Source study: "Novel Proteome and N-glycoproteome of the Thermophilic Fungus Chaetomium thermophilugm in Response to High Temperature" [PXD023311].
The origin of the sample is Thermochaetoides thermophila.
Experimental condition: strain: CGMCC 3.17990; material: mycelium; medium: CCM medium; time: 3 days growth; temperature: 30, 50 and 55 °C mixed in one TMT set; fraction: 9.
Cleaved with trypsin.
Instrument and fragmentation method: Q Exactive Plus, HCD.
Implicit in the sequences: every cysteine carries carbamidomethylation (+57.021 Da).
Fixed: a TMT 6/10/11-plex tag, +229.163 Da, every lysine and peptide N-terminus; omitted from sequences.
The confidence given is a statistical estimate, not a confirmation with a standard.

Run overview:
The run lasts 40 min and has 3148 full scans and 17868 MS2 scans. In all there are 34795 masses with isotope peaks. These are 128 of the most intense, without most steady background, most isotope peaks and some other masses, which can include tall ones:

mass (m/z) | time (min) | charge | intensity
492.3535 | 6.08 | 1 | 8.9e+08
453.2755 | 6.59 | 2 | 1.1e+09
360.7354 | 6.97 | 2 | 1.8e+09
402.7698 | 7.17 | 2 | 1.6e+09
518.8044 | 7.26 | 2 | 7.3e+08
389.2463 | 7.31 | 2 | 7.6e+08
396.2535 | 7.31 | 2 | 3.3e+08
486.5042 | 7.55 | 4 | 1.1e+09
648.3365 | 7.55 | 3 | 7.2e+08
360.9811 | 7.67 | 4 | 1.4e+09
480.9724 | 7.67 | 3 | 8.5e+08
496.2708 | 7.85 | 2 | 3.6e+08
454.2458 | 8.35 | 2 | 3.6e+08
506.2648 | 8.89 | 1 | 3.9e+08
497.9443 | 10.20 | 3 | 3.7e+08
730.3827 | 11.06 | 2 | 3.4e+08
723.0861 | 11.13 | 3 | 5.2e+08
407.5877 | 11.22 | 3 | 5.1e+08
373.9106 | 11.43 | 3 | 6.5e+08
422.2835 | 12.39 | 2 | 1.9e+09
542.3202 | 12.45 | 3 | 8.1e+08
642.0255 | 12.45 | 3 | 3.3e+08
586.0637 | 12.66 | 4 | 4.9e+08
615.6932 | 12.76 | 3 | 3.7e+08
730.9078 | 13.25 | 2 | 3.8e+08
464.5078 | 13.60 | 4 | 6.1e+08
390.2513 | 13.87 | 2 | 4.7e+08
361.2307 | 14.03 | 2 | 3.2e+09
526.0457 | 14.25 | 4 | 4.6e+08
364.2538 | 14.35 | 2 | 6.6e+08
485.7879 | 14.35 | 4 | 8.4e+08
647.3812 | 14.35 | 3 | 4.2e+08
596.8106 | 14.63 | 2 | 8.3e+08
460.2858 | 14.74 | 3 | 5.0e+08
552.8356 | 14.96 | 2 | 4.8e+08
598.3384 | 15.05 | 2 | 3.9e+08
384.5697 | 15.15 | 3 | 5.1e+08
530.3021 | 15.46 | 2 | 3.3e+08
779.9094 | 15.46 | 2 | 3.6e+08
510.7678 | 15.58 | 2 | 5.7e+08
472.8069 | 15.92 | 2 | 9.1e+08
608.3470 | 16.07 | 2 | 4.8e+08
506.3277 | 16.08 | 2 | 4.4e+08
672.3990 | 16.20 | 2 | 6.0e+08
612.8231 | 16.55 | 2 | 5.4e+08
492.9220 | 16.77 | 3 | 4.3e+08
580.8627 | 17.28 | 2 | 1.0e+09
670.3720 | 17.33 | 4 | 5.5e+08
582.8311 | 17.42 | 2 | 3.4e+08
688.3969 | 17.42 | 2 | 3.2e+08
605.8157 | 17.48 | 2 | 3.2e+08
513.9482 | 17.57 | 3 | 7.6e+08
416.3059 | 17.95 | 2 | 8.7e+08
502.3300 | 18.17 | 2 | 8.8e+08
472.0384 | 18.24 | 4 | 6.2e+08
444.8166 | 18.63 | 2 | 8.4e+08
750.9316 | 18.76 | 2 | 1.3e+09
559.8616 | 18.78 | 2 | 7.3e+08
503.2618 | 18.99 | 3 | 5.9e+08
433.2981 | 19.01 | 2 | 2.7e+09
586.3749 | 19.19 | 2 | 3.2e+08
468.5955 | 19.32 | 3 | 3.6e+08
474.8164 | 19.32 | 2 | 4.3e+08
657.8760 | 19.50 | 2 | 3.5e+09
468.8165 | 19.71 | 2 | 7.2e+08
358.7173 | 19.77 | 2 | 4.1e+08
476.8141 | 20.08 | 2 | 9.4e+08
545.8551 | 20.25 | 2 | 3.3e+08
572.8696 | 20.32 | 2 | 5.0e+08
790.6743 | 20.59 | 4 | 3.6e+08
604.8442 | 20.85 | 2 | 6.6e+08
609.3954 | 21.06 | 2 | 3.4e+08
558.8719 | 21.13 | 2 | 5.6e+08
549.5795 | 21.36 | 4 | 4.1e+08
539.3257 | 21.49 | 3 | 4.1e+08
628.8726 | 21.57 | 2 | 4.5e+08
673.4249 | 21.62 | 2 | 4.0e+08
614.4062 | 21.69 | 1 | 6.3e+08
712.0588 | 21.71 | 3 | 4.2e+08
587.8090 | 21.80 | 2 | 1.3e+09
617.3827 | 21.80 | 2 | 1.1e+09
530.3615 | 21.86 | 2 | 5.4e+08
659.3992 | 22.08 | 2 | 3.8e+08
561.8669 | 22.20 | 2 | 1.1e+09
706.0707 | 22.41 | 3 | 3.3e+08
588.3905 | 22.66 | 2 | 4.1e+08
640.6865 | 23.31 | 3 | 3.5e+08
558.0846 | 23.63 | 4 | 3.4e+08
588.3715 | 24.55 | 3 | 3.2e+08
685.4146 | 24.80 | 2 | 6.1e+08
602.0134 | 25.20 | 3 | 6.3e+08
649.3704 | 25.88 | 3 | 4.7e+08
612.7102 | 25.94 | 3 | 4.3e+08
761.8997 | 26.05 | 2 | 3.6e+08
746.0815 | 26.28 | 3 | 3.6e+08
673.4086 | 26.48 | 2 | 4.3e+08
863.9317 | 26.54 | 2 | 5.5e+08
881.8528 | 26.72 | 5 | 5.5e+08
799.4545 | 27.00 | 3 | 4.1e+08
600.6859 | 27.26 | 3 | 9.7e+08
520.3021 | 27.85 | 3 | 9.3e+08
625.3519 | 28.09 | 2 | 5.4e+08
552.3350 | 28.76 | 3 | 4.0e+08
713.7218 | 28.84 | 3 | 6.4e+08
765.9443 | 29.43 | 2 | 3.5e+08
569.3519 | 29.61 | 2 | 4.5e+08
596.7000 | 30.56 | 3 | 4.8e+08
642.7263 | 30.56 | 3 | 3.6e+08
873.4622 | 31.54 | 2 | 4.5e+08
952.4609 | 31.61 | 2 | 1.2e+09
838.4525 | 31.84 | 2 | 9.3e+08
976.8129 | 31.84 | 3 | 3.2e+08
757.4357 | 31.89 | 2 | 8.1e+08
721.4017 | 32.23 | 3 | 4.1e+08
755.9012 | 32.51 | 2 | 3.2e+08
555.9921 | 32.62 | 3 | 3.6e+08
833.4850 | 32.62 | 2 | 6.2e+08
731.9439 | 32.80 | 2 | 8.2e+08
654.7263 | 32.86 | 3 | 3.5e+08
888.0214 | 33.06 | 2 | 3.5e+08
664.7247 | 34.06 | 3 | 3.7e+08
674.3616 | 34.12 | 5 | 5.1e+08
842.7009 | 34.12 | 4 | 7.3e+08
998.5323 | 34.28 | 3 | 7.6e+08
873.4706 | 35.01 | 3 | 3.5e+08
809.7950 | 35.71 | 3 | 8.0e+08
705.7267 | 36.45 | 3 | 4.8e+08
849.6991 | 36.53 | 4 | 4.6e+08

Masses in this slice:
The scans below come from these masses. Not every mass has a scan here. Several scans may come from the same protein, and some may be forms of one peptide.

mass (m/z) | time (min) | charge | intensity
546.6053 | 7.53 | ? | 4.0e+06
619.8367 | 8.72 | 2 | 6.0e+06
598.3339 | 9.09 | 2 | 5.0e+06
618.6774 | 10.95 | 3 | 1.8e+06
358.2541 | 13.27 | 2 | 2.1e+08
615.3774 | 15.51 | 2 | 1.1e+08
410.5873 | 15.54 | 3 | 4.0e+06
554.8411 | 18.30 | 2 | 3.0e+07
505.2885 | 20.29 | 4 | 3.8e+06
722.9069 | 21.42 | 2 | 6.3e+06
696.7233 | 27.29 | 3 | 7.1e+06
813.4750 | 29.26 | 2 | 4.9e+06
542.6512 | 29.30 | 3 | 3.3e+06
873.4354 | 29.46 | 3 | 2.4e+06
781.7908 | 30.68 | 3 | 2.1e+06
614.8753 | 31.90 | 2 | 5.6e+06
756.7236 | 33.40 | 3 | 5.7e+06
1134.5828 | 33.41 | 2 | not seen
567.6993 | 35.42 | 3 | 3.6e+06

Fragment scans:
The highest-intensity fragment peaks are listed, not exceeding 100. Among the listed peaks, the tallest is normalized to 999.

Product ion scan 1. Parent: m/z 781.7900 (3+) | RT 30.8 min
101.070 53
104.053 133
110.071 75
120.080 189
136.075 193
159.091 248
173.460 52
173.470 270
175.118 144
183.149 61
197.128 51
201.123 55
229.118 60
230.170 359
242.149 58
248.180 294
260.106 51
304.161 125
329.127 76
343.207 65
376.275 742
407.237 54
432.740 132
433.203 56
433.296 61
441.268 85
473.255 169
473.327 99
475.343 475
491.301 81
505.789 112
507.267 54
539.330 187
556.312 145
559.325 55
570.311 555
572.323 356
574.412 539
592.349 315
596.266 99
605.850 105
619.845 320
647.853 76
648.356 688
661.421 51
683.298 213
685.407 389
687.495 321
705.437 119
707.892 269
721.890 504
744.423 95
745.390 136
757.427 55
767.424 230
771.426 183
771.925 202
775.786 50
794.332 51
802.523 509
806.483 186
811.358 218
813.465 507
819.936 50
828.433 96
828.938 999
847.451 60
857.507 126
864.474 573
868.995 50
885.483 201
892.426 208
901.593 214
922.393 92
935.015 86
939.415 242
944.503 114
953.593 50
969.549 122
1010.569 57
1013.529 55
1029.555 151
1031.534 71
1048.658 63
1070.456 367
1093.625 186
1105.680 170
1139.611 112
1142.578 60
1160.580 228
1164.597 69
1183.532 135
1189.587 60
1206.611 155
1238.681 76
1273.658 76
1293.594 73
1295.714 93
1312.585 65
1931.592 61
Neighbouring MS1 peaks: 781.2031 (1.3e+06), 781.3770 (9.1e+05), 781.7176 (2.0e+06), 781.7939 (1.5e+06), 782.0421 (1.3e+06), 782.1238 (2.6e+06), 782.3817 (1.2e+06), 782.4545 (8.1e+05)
Top hit: KYMEEVGFVDIVVK
Confidence: almost certain
Peak annotations:
104.053,imm. M
120.080,imm. F
136.075,imm. Y
201.123,int(EV-CO)
229.118,int(EV)
230.170,tag ion
376.275,y1
441.268,b3++
475.343,y2
505.789,b4++
570.311,b5++
574.412,y3
619.845,b6++
648.356,b7++
687.495,y4
721.890,b8++
771.426,b9++
771.925,b9++ isotope
775.786,precursor-H2O+++
802.523,y5
819.936,b10-H2O++
828.938,b10++
885.483,b11++
901.593,y6
935.015,b12++
1010.569,b4
1048.658,y7
1105.680,y8
1139.611,b5
1238.681,b6
1295.714,b7

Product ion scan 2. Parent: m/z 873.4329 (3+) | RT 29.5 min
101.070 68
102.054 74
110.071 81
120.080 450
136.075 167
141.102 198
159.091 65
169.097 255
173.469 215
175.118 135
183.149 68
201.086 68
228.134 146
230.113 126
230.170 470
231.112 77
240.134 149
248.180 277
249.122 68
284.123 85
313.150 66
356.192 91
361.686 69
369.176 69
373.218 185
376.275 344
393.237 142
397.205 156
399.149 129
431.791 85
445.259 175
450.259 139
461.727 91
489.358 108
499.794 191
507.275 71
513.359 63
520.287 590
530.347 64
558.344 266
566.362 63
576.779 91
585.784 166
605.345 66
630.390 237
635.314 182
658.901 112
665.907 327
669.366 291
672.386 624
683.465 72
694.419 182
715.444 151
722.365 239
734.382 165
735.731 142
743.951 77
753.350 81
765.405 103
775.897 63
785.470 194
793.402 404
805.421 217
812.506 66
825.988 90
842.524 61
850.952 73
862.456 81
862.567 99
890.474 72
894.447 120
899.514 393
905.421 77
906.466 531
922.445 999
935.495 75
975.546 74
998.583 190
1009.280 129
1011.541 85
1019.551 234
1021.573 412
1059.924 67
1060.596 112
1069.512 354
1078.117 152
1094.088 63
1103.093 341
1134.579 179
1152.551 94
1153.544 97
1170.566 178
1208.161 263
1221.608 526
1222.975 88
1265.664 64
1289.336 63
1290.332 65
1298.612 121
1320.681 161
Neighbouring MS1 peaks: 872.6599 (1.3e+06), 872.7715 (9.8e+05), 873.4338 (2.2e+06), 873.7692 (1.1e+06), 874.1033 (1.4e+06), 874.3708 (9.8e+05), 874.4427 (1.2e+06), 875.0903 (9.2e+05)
Top hit: YNTNAEFTQVSDITAVDFPTR
Confidence: almost certain
Peak annotations:
101.070,imm. Q
102.054,imm. E
120.080,imm. F
136.075,imm. Y
175.118,y1
230.170,tag ion
356.192,y3-NH3
373.218,y3
393.237,b1
507.275,b2
520.287,y4
635.314,y5
722.365,b4
734.382,y6
765.405,a5
793.402,b5
805.421,y7
894.447,a6
905.421,b6-NH3
906.466,y8
922.445,b6
1019.551,y9
1069.512,b7
1134.579,y10
1152.551,b8-H2O
1153.544,b8-NH3
1170.566,b8
1221.608,y11
1298.612,b9
1320.681,y12
Probably co-isolated: IAVVAEEGDDITKLEIPPDEGPQQLK (4+, m/z 873.74): y1 376.275, y2 489.358, b3 513.359, b5 683.465, b6 812.506, y5 842.524

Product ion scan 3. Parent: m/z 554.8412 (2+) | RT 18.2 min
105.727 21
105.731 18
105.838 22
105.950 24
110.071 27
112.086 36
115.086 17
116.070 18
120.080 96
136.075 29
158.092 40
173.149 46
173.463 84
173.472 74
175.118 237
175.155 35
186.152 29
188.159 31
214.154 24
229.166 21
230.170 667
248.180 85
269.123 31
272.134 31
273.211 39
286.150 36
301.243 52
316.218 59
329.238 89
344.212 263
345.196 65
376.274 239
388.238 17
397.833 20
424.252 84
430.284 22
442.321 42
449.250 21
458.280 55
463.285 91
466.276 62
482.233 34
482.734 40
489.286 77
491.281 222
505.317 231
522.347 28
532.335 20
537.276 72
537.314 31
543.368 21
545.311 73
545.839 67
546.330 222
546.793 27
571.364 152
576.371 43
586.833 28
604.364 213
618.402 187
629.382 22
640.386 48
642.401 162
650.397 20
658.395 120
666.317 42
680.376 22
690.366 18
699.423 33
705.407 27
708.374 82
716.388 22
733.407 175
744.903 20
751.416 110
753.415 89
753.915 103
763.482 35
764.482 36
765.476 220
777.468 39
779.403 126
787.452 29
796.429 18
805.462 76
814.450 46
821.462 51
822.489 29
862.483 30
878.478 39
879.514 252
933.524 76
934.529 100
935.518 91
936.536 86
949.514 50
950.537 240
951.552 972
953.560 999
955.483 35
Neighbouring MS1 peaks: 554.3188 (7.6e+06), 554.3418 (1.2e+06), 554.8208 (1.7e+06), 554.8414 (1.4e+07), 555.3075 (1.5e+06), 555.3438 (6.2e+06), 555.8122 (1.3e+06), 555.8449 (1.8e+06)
Top hit: DLLAPPPR with an M+1 precursor
Confidence: more likely than not
Peak annotations:
112.086,imm. R-NH3
158.092,y1-NH3
175.118,y1
230.170,tag ion
345.196,b1
430.284,a2
449.250,y4-NH3
458.280,b2
466.276,y4
537.314,y5
543.368,a3
571.364,b3
642.401,b4
650.397,y6
763.482,y7
764.482,y7 isotope

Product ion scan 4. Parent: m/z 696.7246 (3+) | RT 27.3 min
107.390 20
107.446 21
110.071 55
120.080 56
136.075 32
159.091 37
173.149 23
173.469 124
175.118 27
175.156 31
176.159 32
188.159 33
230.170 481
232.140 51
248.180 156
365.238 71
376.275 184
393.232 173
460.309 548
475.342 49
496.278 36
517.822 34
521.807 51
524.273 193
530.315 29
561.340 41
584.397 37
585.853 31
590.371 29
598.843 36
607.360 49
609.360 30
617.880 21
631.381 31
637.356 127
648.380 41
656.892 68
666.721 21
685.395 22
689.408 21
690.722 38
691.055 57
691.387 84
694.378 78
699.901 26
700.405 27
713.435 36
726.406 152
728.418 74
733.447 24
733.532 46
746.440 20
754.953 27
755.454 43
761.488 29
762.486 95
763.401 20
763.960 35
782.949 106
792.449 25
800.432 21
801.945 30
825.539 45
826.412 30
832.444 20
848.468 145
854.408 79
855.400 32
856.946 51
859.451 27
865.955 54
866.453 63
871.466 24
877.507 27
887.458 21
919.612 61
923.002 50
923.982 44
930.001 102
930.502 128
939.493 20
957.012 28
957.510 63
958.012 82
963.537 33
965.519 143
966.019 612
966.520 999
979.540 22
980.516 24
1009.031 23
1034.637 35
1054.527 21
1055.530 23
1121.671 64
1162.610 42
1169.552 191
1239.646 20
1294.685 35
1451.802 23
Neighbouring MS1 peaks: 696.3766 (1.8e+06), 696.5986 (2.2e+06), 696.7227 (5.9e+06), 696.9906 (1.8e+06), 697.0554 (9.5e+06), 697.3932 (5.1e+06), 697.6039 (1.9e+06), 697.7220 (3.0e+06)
Top hit: YMIGCISDWKK
Confidence: almost certain
Peak annotations:
136.075,imm. Y
159.091,imm. W
230.170,tag ion
365.238,a1
376.275,y1
393.232,b1
460.309,y3++
496.278,a2
517.822,y4++
524.273,b2
561.340,y5++
609.360,a3
617.880,y6++
637.356,b3
690.722,precursor-H2O+++
691.055,precursor-H2O+++ isotope
691.387,precursor-H2O+++ 2nd isotope
694.378,b4
726.406,y8++
733.532,y2
782.949,y9++
826.412,a5
848.468,y10++
854.408,b5
856.946,b10++
919.612,y3
1034.637,y4
1054.527,b7
1055.530,b7 isotope
1121.671,y5
1169.552,b8
1451.802,y8

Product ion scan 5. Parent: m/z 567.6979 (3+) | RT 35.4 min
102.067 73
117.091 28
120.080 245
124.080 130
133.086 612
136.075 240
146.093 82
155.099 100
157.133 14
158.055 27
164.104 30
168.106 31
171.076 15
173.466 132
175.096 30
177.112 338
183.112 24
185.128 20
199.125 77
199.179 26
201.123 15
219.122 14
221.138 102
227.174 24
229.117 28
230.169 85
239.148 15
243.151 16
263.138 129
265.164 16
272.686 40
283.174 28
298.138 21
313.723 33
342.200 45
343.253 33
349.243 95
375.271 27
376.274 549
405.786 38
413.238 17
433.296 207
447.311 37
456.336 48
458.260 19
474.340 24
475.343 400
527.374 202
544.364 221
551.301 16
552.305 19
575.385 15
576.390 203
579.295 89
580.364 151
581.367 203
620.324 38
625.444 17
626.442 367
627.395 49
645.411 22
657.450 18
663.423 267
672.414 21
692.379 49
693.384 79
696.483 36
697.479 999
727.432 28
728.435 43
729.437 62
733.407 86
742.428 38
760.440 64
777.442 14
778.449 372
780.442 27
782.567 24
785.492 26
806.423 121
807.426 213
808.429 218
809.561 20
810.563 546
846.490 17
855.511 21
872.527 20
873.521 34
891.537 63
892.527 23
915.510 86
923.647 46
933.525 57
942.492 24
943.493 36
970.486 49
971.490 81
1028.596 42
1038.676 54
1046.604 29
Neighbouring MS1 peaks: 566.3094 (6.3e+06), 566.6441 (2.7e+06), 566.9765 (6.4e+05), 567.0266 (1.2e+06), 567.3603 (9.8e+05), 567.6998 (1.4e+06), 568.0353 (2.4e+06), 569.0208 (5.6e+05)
Top hit: LLAVALLDSTVK
Confidence: highly likely
Peak annotations:
157.133,int(LA-CO)
183.112,int(TV-H2O)
185.128,int(LA)
199.179,int(LL-CO)
201.123,int(TV)
227.174,int(LL)
229.117,int(LD)
230.169,tag ion
342.200,int(LLD)
343.253,b1
376.274,y1
413.238,int(ALLD)
456.336,b2
475.343,y2
527.374,b3
576.390,y3
626.442,b4
645.411,y4-H2O
663.423,y4
697.479,b5
760.440,y5-H2O
778.449,y5
782.567,a6
810.563,b6
873.521,y6-H2O
891.537,y6
923.647,b7
1038.676,b8
Probably co-isolated: AFDGLLSLIPAK (3+, m/z 568.35): y2 447.311, y3 544.364, b4 620.324, y4 657.450, b5 733.407, b6 846.490, b7 933.525, b8 1046.604

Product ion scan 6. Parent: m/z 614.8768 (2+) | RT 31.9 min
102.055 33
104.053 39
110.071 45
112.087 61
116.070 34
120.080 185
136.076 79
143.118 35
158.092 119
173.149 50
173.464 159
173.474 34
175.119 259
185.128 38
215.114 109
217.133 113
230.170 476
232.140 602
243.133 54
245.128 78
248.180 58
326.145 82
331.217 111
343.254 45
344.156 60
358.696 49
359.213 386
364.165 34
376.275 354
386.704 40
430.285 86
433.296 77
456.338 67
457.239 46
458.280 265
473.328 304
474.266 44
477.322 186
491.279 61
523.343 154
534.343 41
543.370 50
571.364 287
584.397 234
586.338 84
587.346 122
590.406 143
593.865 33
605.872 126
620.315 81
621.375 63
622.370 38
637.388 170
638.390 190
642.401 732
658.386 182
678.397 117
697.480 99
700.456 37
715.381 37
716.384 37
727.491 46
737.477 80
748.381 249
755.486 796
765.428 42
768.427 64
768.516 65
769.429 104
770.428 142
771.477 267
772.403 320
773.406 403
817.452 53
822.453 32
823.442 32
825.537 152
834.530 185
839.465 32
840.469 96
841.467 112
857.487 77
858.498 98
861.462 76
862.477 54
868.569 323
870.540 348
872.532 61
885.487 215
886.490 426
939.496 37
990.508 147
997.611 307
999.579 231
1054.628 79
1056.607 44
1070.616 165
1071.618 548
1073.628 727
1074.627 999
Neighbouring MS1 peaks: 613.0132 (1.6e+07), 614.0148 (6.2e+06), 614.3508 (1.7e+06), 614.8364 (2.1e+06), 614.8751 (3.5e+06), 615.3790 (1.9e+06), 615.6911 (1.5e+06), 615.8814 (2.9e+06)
Top hit: EVLALLEGR
Confidence: almost certain
Peak annotations:
102.055,imm. E
112.087,imm. R-NH3
158.092,y1-NH3
175.119,y1
215.114,y2-NH3
230.170,tag ion
232.140,y2
331.217,a1
344.156,y3-NH3
359.213,b1
430.285,a2
457.239,y4-NH3
458.280,b2
474.266,y4
543.370,a3
571.364,b3
587.346,y5
605.872,precursor-H2O++
642.401,b4
658.386,y6
727.491,a5
737.477,b5-H2O
755.486,b5
771.477,y7
868.569,b6
870.540,y8
997.611,b7
1054.628,b8

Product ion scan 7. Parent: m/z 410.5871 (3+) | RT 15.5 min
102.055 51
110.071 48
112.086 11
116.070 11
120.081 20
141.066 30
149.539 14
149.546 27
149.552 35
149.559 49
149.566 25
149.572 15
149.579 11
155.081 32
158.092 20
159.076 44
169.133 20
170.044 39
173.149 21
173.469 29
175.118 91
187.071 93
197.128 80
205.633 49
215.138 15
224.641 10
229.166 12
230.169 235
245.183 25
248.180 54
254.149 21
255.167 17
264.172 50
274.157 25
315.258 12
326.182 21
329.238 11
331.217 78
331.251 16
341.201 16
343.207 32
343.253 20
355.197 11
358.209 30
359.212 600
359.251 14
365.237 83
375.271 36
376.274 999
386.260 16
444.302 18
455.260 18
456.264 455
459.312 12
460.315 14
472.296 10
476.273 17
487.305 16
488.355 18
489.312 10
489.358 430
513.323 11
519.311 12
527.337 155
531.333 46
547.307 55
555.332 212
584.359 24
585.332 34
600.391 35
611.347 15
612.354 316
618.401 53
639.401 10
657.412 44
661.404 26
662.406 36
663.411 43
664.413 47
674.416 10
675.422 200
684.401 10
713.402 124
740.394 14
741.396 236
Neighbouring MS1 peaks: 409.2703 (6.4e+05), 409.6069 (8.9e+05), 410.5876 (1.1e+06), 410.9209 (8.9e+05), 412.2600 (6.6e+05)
Top hit: EPVGEIK
Confidence: almost certain
Peak annotations:
102.055,imm. E
159.076,int(GE-CO)
169.133,int(PV-CO)
187.071,int(GE)
197.128,int(PV)
230.169,tag ion
245.183,y2++
254.149,int(PVG)
331.217,a1
359.212,b1
359.251,y1-NH3
376.274,y1
456.264,b2
489.358,y2
527.337,a3
555.332,b3
584.359,a4
600.391,y3-H2O
612.354,b4
618.401,y3
657.412,y4-H2O
675.422,y4
713.402,a5
741.396,b5

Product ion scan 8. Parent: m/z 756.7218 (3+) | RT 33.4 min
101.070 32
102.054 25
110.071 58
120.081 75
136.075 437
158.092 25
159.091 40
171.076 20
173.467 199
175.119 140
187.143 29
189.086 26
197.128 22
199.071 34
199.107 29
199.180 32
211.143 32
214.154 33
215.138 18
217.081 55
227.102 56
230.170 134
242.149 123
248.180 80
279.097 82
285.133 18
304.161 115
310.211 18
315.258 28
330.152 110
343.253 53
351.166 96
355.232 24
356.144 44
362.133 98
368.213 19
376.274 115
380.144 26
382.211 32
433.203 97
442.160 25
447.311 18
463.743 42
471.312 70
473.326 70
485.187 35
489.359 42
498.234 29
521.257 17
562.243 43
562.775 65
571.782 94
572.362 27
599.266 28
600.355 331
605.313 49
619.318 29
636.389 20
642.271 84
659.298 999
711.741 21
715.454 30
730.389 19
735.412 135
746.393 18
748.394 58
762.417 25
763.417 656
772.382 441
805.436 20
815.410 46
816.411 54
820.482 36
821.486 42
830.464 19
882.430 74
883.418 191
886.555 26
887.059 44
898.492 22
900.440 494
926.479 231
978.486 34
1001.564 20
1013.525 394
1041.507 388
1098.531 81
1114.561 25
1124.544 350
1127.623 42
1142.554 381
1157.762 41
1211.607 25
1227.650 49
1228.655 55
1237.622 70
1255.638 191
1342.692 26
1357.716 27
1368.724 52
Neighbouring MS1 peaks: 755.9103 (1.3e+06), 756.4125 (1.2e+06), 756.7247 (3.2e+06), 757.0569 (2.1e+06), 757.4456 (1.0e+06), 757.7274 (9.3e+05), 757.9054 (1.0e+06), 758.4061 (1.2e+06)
Top hit: LQEYYDTLLQLPEEER
Confidence: almost certain
Peak annotations:
101.070,imm. Q
102.054,imm. E
136.075,imm. Y
158.092,y1-NH3
175.119,y1
187.143,int(TL-CO)
189.086,int(DT-CO)
197.128,int(TL-H2O)
199.071,int(DT-H2O)
199.107,int(PE-CO)
211.143,int(LP)
214.154,int(LQ-CO)
215.138,int(TL)
217.081,int(DT)
227.102,int(PE)
230.170,tag ion
242.149,int(LQ)
279.097,int(YD)
304.161,y2
315.258,a1
330.152,y5++
343.253,b1
355.232,int(LLQ)
356.144,int(PEE)
362.133,int(YDT-H2O)
380.144,int(YDT)
433.203,y3
442.160,int(YYD)
471.312,b2
485.187,int(PEEE)
562.243,y4
572.362,a3
600.355,b3
642.271,y5-NH3
659.298,y5
746.393,b4-NH3
763.417,b4
772.382,y6
882.430,y7-H2O
883.418,y7-NH3
900.440,y7
926.479,b5
1013.525,y8
1041.507,b6
1114.561,a7
1124.544,b7-H2O
1142.554,b7
1227.650,y10
1228.655,y10 isotope
1237.622,b8-H2O
1255.638,b8
1342.692,y11
1368.724,b9

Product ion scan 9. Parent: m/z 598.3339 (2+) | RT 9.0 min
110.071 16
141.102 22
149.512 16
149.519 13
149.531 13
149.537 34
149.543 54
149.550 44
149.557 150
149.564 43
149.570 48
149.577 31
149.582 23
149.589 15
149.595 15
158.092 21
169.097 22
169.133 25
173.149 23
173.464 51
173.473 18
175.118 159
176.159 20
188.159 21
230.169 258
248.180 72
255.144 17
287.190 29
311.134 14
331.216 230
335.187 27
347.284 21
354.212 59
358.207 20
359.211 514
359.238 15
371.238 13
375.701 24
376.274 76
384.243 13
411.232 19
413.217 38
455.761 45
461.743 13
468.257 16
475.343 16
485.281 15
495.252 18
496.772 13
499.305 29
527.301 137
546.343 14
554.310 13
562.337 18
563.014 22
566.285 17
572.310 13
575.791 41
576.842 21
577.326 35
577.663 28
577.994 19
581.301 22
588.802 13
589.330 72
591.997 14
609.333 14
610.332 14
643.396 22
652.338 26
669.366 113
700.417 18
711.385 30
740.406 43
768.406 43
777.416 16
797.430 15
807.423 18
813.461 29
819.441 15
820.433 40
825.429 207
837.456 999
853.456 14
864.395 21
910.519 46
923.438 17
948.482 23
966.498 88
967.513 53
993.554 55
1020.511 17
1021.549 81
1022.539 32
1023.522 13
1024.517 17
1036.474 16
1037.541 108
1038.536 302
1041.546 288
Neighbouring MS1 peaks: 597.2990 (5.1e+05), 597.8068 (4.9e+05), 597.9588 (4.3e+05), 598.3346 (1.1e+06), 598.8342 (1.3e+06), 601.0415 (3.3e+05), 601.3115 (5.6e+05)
Top hit: EPAPSGGPVR
Confidence: almost certain
Peak annotations:
141.102,int(PA-CO)
158.092,y1-NH3
169.097,int(PA)
175.118,y1
230.169,tag ion
331.216,a1
335.187,y7++
354.212,y3-NH3
359.211,b1
371.238,y3
411.232,y4-NH3
468.257,y5-NH3
485.281,y5
495.252,int(PSGGPV)
499.305,a3
527.301,b3
572.310,y6
589.330,precursor-H2O++
652.338,y7-NH3
669.366,y7
711.385,b5
740.406,y8
768.406,b6
797.430,a7
807.423,b7-H2O
819.441,y9-H2O
820.433,y9-NH3
825.429,b7
837.456,y9
993.554,a9
1021.549,b9

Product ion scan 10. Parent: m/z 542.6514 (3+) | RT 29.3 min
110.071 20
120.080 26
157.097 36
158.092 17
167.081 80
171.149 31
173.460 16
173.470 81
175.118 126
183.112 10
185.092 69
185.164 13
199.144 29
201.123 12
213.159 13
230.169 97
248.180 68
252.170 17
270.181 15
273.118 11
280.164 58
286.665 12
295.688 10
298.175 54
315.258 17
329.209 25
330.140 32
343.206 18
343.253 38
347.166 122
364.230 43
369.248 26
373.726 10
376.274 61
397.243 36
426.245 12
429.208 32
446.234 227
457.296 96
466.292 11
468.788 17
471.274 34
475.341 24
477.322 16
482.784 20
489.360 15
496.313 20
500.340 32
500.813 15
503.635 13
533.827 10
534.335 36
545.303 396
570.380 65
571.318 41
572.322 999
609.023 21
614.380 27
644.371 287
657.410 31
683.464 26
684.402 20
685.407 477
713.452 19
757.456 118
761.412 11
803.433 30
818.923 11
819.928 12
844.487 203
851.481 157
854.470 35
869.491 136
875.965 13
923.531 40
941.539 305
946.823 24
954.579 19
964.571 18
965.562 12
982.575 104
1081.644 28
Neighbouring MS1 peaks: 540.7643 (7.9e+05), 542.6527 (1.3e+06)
Top hit: INDIPSLVVVGDR
Confidence: almost certain
Peak annotations:
157.097,int(VG)
158.092,y1-NH3
167.081,int(PS-H2O)
171.149,int(VV-CO)
175.118,y1
183.112,int(SL-H2O)
185.092,int(PS)
185.164,int(LV-CO)
199.144,int(VV)
201.123,int(SL)
213.159,int(LV)
230.169,tag ion
273.118,y2-NH3
280.164,int(IPS-H2O)
298.175,int(IPS)
315.258,a1
330.140,y3-NH3
343.253,b1
347.166,y3
397.243,int(PSLV)
429.208,y4-NH3
446.234,y4
457.296,b2
471.274,y9++
496.313,int(PSLVV)
545.303,y5
572.322,b3
644.371,y6
657.410,a4
685.407,b4
757.456,y7
844.487,y8
851.481,b6-H2O
869.491,b6
923.531,y9-H2O
941.539,y9
954.579,a7
964.571,b7-H2O
982.575,b7
1081.644,b8

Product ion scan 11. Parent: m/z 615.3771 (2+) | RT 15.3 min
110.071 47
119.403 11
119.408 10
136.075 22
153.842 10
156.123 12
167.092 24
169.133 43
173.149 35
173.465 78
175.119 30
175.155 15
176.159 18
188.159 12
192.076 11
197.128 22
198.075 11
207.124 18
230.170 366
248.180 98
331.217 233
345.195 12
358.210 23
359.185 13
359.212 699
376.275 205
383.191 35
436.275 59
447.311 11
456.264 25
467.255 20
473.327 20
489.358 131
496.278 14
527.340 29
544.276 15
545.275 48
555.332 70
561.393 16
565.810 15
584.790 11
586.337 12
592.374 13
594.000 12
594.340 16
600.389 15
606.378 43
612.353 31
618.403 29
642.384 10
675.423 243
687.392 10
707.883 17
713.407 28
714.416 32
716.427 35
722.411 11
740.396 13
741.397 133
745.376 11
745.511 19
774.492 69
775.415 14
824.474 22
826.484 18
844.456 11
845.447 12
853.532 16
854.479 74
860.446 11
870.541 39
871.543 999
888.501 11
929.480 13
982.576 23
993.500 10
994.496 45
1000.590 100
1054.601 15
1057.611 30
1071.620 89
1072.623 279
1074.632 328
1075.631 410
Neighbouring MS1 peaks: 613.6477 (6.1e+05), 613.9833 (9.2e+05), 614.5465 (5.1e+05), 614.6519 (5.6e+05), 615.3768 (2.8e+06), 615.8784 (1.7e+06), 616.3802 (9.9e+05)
Same neutral mass as scan 7, at another charge and at about the same time. The peaks in common include that scan's b2, b3, b4, b5, y1, y2, y3 and y4.
Top hit: EPVGEIK
Confidence: almost certain
Peak annotations:
169.133,int(PV-CO)
197.128,int(PV)
230.170,tag ion
331.217,a1
359.212,b1
376.275,y1
383.191,int(PVGE)
436.275,y6++
456.264,b2
489.358,y2
496.278,int(PVGEI)
527.340,a3
555.332,b3
594.340,b4-H2O
600.389,y3-H2O
606.378,precursor-H2O++
612.353,b4
618.403,y3
675.423,y4
741.397,b5
774.492,y5
826.484,a6
853.532,y6-H2O
854.479,b6
871.543,y6

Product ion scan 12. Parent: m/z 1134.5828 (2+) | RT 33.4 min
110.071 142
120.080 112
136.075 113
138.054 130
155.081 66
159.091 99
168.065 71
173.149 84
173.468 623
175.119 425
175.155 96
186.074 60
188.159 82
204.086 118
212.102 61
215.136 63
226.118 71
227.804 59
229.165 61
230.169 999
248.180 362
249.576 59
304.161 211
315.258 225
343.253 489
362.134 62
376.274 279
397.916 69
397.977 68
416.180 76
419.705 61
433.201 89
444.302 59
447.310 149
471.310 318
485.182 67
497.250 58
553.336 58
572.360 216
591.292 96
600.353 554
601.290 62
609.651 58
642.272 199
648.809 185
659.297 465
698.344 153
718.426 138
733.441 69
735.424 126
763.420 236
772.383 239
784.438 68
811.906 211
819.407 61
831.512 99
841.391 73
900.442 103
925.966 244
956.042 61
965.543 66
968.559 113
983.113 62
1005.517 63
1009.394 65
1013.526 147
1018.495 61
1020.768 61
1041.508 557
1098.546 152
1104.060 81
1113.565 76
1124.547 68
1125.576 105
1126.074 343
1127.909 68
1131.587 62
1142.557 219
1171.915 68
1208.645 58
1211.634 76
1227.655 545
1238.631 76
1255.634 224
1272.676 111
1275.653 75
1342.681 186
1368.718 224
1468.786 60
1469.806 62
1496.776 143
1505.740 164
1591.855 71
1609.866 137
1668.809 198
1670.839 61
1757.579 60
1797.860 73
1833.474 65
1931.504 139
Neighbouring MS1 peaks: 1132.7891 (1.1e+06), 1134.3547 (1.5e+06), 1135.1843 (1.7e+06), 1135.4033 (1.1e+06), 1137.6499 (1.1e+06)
Same neutral mass as scan 8, at another charge and at about the same time. Recurring here: scan 8's y2, y3, y5, y6, y7, y8, y10 and y11.
Top hit: LQEYYDTLLQLPEEER
Confidence: almost certain
Peak annotations:
136.075,imm. Y
175.119,y1
215.136,int(TL)
230.169,tag ion
304.161,y2
315.258,a1
343.253,b1
416.180,y3-NH3
433.201,y3
471.310,b2
572.360,a3
600.353,b3
642.272,y5-NH3
659.297,y5
735.424,a4
763.420,b4
772.383,y6
900.442,y7
1013.526,y8
1041.508,b6
1124.547,b7-H2O
1125.576,precursor-H2O++
1126.074,precursor-NH3++
1142.557,b7
1227.655,y10
1255.634,b8
1342.681,y11
1368.718,b9
1468.786,a10
1496.776,b10
1505.740,y12
1591.855,b11-H2O
1609.866,b11
1668.809,y13
1797.860,y14

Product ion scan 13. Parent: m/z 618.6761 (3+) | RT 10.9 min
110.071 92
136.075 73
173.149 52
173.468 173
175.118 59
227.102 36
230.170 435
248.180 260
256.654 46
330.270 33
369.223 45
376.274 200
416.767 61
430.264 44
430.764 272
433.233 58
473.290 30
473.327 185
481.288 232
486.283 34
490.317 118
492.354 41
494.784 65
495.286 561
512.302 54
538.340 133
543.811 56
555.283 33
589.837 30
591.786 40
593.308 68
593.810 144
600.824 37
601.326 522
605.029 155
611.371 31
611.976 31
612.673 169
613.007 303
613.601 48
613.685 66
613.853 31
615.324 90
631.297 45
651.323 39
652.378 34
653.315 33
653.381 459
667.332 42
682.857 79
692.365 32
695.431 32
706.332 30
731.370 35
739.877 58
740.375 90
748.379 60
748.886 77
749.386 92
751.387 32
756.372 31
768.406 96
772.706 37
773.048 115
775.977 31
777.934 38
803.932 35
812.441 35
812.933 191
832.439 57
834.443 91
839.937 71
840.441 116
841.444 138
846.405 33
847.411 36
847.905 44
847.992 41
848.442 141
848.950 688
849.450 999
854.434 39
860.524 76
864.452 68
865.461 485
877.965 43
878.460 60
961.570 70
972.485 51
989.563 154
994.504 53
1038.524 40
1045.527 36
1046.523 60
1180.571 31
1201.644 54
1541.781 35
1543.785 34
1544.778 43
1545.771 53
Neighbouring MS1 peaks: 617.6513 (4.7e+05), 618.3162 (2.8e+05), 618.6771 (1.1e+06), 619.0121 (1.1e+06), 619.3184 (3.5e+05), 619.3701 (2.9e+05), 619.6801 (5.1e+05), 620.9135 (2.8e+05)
Top hit: SKGEEPDYNK
Confidence: almost certain
Peak annotations:
136.075,imm. Y
230.170,tag ion
376.274,y1
430.764,b4++
433.233,y5++
473.290,y2-NH3
486.283,b5-H2O++
490.317,y2
495.286,b5++
543.811,b6++
601.326,b7++
612.673,precursor-H2O+++
613.007,precursor-NH3+++
653.381,y3
682.857,b8++
731.370,b9-NH3++
739.877,b9++
740.375,b9++ isotope
751.387,y4-NH3
768.406,y4
860.524,b4
865.461,y5
961.570,a5
989.563,b5
994.504,y6
1180.571,y8
1201.644,b7

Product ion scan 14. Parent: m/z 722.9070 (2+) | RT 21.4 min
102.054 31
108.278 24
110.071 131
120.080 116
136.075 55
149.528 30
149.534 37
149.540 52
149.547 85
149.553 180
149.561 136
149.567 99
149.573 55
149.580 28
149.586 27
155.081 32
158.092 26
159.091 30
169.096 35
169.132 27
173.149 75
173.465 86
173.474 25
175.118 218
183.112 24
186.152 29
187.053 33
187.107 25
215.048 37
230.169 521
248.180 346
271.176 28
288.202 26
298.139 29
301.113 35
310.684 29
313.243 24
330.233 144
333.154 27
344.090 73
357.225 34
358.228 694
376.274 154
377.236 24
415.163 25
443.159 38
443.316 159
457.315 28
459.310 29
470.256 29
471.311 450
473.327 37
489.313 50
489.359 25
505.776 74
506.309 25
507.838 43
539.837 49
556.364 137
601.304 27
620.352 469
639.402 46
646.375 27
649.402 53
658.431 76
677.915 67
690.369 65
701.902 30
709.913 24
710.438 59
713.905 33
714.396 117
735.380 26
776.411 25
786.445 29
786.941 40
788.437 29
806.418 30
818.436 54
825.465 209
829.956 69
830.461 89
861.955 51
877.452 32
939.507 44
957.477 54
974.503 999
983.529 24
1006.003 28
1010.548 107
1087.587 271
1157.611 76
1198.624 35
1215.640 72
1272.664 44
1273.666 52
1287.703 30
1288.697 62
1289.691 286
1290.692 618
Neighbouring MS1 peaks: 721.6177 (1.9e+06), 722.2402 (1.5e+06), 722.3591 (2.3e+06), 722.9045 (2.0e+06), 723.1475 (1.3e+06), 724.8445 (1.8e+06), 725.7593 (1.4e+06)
Top hit: QIPAADNAFIR
Confidence: almost certain
Peak annotations:
120.080,imm. F
158.092,y1-NH3
169.096,int(PA)
175.118,y1
230.169,tag ion
271.176,y2-NH3
288.202,y2
301.113,int(ADN)
330.233,a1
333.154,int(NAF)
358.228,b1
443.316,a2
471.311,b2
506.309,y4
620.352,y5
639.402,b4
710.438,b5
713.905,precursor-H2O++
714.396,precursor-NH3++
735.380,y6
806.418,y7
825.465,b6
877.452,y8
939.507,b7
957.477,y9-NH3
974.503,y9
1010.548,b8
1087.587,y10
1157.611,b9

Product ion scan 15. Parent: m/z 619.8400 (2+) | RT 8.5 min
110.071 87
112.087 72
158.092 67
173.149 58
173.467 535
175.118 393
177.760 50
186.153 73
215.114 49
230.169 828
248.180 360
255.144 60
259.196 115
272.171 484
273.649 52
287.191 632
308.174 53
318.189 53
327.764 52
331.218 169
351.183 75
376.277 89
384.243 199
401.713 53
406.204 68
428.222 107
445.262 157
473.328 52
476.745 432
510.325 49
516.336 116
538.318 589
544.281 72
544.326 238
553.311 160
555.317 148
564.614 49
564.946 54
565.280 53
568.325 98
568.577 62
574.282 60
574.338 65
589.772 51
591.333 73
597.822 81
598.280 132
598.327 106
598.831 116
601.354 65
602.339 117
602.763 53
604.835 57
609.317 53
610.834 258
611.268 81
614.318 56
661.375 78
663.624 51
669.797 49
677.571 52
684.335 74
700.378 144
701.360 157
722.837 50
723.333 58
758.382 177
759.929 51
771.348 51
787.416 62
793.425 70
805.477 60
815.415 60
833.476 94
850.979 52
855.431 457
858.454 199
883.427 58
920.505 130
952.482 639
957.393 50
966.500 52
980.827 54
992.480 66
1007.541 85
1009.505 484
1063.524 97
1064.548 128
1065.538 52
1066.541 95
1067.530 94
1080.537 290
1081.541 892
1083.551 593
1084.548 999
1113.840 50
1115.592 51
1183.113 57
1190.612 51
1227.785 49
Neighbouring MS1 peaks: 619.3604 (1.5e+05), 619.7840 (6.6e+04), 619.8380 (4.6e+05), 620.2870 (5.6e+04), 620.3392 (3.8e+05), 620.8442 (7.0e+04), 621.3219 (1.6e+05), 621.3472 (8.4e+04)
Top hit: GPPGPPTSSGR
Confidence: almost certain
Peak annotations:
112.087,imm. R-NH3
158.092,y1-NH3
175.118,y1
215.114,y2-NH3
230.169,tag ion
259.196,a1
287.191,b1
351.183,y7++
384.243,b2
406.204,y4
428.222,y9++
476.745,y10++
510.325,a4
538.318,b4
610.834,precursor-H2O++
684.335,y7-NH3
701.360,y7
758.382,y8
805.477,a7
833.476,b7
855.431,y9
920.505,b8
952.482,y10
1007.541,b9
1064.548,b10

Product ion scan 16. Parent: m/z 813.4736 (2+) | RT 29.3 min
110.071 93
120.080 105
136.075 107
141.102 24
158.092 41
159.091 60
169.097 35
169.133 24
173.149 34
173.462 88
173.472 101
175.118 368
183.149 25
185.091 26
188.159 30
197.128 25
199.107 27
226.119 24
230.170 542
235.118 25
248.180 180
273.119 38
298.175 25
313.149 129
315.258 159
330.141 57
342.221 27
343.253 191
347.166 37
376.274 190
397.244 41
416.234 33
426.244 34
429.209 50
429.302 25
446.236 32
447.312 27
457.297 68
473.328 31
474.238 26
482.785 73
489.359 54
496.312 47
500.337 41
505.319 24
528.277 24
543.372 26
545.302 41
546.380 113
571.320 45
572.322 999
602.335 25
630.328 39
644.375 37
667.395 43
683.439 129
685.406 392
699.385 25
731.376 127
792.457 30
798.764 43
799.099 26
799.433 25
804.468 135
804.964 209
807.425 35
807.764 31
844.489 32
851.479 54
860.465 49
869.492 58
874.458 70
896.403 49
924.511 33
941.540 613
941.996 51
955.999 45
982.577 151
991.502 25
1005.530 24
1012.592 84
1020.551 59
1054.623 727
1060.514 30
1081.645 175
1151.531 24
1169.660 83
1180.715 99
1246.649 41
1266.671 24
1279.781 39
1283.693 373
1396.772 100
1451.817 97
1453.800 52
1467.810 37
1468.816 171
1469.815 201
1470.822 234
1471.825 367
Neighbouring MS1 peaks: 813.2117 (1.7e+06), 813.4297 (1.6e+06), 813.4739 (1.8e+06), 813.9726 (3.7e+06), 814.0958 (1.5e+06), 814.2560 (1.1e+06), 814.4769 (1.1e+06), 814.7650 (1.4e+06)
Same neutral mass as scan 10, at another charge and at about the same time. Recurring here: scan 10's b8, y1, y3, y4, y5, y6, y8 and y9.
Top hit: INDIPSLVVVGDR
Confidence: almost certain
Peak annotations:
158.092,y1-NH3
175.118,y1
185.091,int(PS)
230.170,tag ion
273.119,y2-NH3
298.175,int(IPS)
315.258,a1
330.141,y3-NH3
343.253,b1
347.166,y3
397.244,int(PSLV)
429.209,y4-NH3
429.302,a2
446.236,y4
457.297,b2
496.312,int(PSLVV)
528.277,y5-NH3
545.302,y5
572.322,b3
644.375,y6
667.395,b4-H2O
685.406,b4
804.468,precursor-H2O++
804.964,precursor-NH3++
844.489,y8
851.479,b6-H2O
869.492,b6
924.511,y9-NH3
941.540,y9
982.577,b7
1054.623,y10
1081.645,b8
1169.660,y11
1180.715,b9
1266.671,y12-NH3
1279.781,b10
1283.693,y12
1451.817,b12

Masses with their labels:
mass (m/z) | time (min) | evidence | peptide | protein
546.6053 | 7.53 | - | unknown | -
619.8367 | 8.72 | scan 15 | GPPGPPTSSGR | THO complex subunit 2 (G0S891)
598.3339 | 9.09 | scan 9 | EPAPSGGPVR | THO complex subunit 2 (G0S891)
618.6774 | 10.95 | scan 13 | SKGEEPDYNK | Small-subunit processome Utp12 domain-containing protein (G0RZL9)
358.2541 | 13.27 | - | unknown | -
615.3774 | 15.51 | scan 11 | EPVGEIK | NADH-ubiquinone oxidoreductase 30.4 kDa subunit-like protein (G0S8U1)
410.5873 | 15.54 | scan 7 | EPVGEIK | NADH-ubiquinone oxidoreductase 30.4 kDa subunit-like protein (G0S8U1)
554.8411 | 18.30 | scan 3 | DLLAPPPR with an M+1 precursor (uncertain) | THO complex subunit 2 (G0S891), if the peptide is right
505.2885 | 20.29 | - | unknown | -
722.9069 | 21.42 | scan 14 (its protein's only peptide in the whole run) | QIPAADNAFIR | non-specific serine/threonine protein kinase (G0SHH1) (rests on one peptide)
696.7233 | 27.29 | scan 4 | YMIGCISDWKK | Methyltransferase-like protein (G0RZV9)
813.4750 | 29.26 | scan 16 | INDIPSLVVVGDR | Putative universal stress protein (G0SAI2)
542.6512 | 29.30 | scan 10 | INDIPSLVVVGDR | Putative universal stress protein (G0SAI2)
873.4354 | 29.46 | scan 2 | YNTNAEFTQVSDITAVDFPTR | NADH-ubiquinone oxidoreductase 30.4 kDa subunit-like protein (G0S8U1)
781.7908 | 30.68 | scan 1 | KYMEEVGFVDIVVK | Methyltransferase-like protein (G0RZV9)
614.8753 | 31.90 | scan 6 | EVLALLEGR | Putative universal stress protein (G0SAI2)
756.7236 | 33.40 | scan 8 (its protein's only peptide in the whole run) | LQEYYDTLLQLPEEER | Mitochondrial GTPase 2-like protein (G0S8I8) (rests on one peptide)
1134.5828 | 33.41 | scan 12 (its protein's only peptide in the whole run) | LQEYYDTLLQLPEEER | Mitochondrial GTPase 2-like protein (G0S8I8) (rests on one peptide)
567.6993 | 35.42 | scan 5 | LLAVALLDSTVK | Small-subunit processome Utp12 domain-containing protein (G0RZL9)

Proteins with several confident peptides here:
- Scans 1 and 4: 2 peptides of Methyltransferase-like protein (CTHT_0004390, G0RZV9, Chaetomium thermophilum). These scans cover residues 184-194 and 259-272 of its 352 residues.
- Scans 2, 7 and 11: 2 peptides of NADH-ubiquinone oxidoreductase 30.4 kDa subunit-like protein (CTHT_0043400, G0S8U1, Chaetomium thermophilum). These scans cover residues 60-66 and 126-146 of its 293 residues.
- Scans 5 and 13: 2 peptides of Small-subunit processome Utp12 domain-containing protein (CTHT_0003430, G0RZL9, Chaetomium thermophilum). These scans cover residues 407-416 and 579-590 of its 962 residues.
- Scans 6, 10 and 16: 2 peptides of Putative universal stress protein (CTHT_0042380, G0SAI2, Chaetomium thermophilum). These scans cover residues 19-27 and 191-203 of its 744 residues.
- Scans 9 and 15: 2 peptides of THO complex subunit 2 (CTHT_0037990, G0S891, Chaetomium thermophilum). These scans cover residues 2302-2312 and 2514-2523 of its 2651 residues. Scan 3 may belong here too.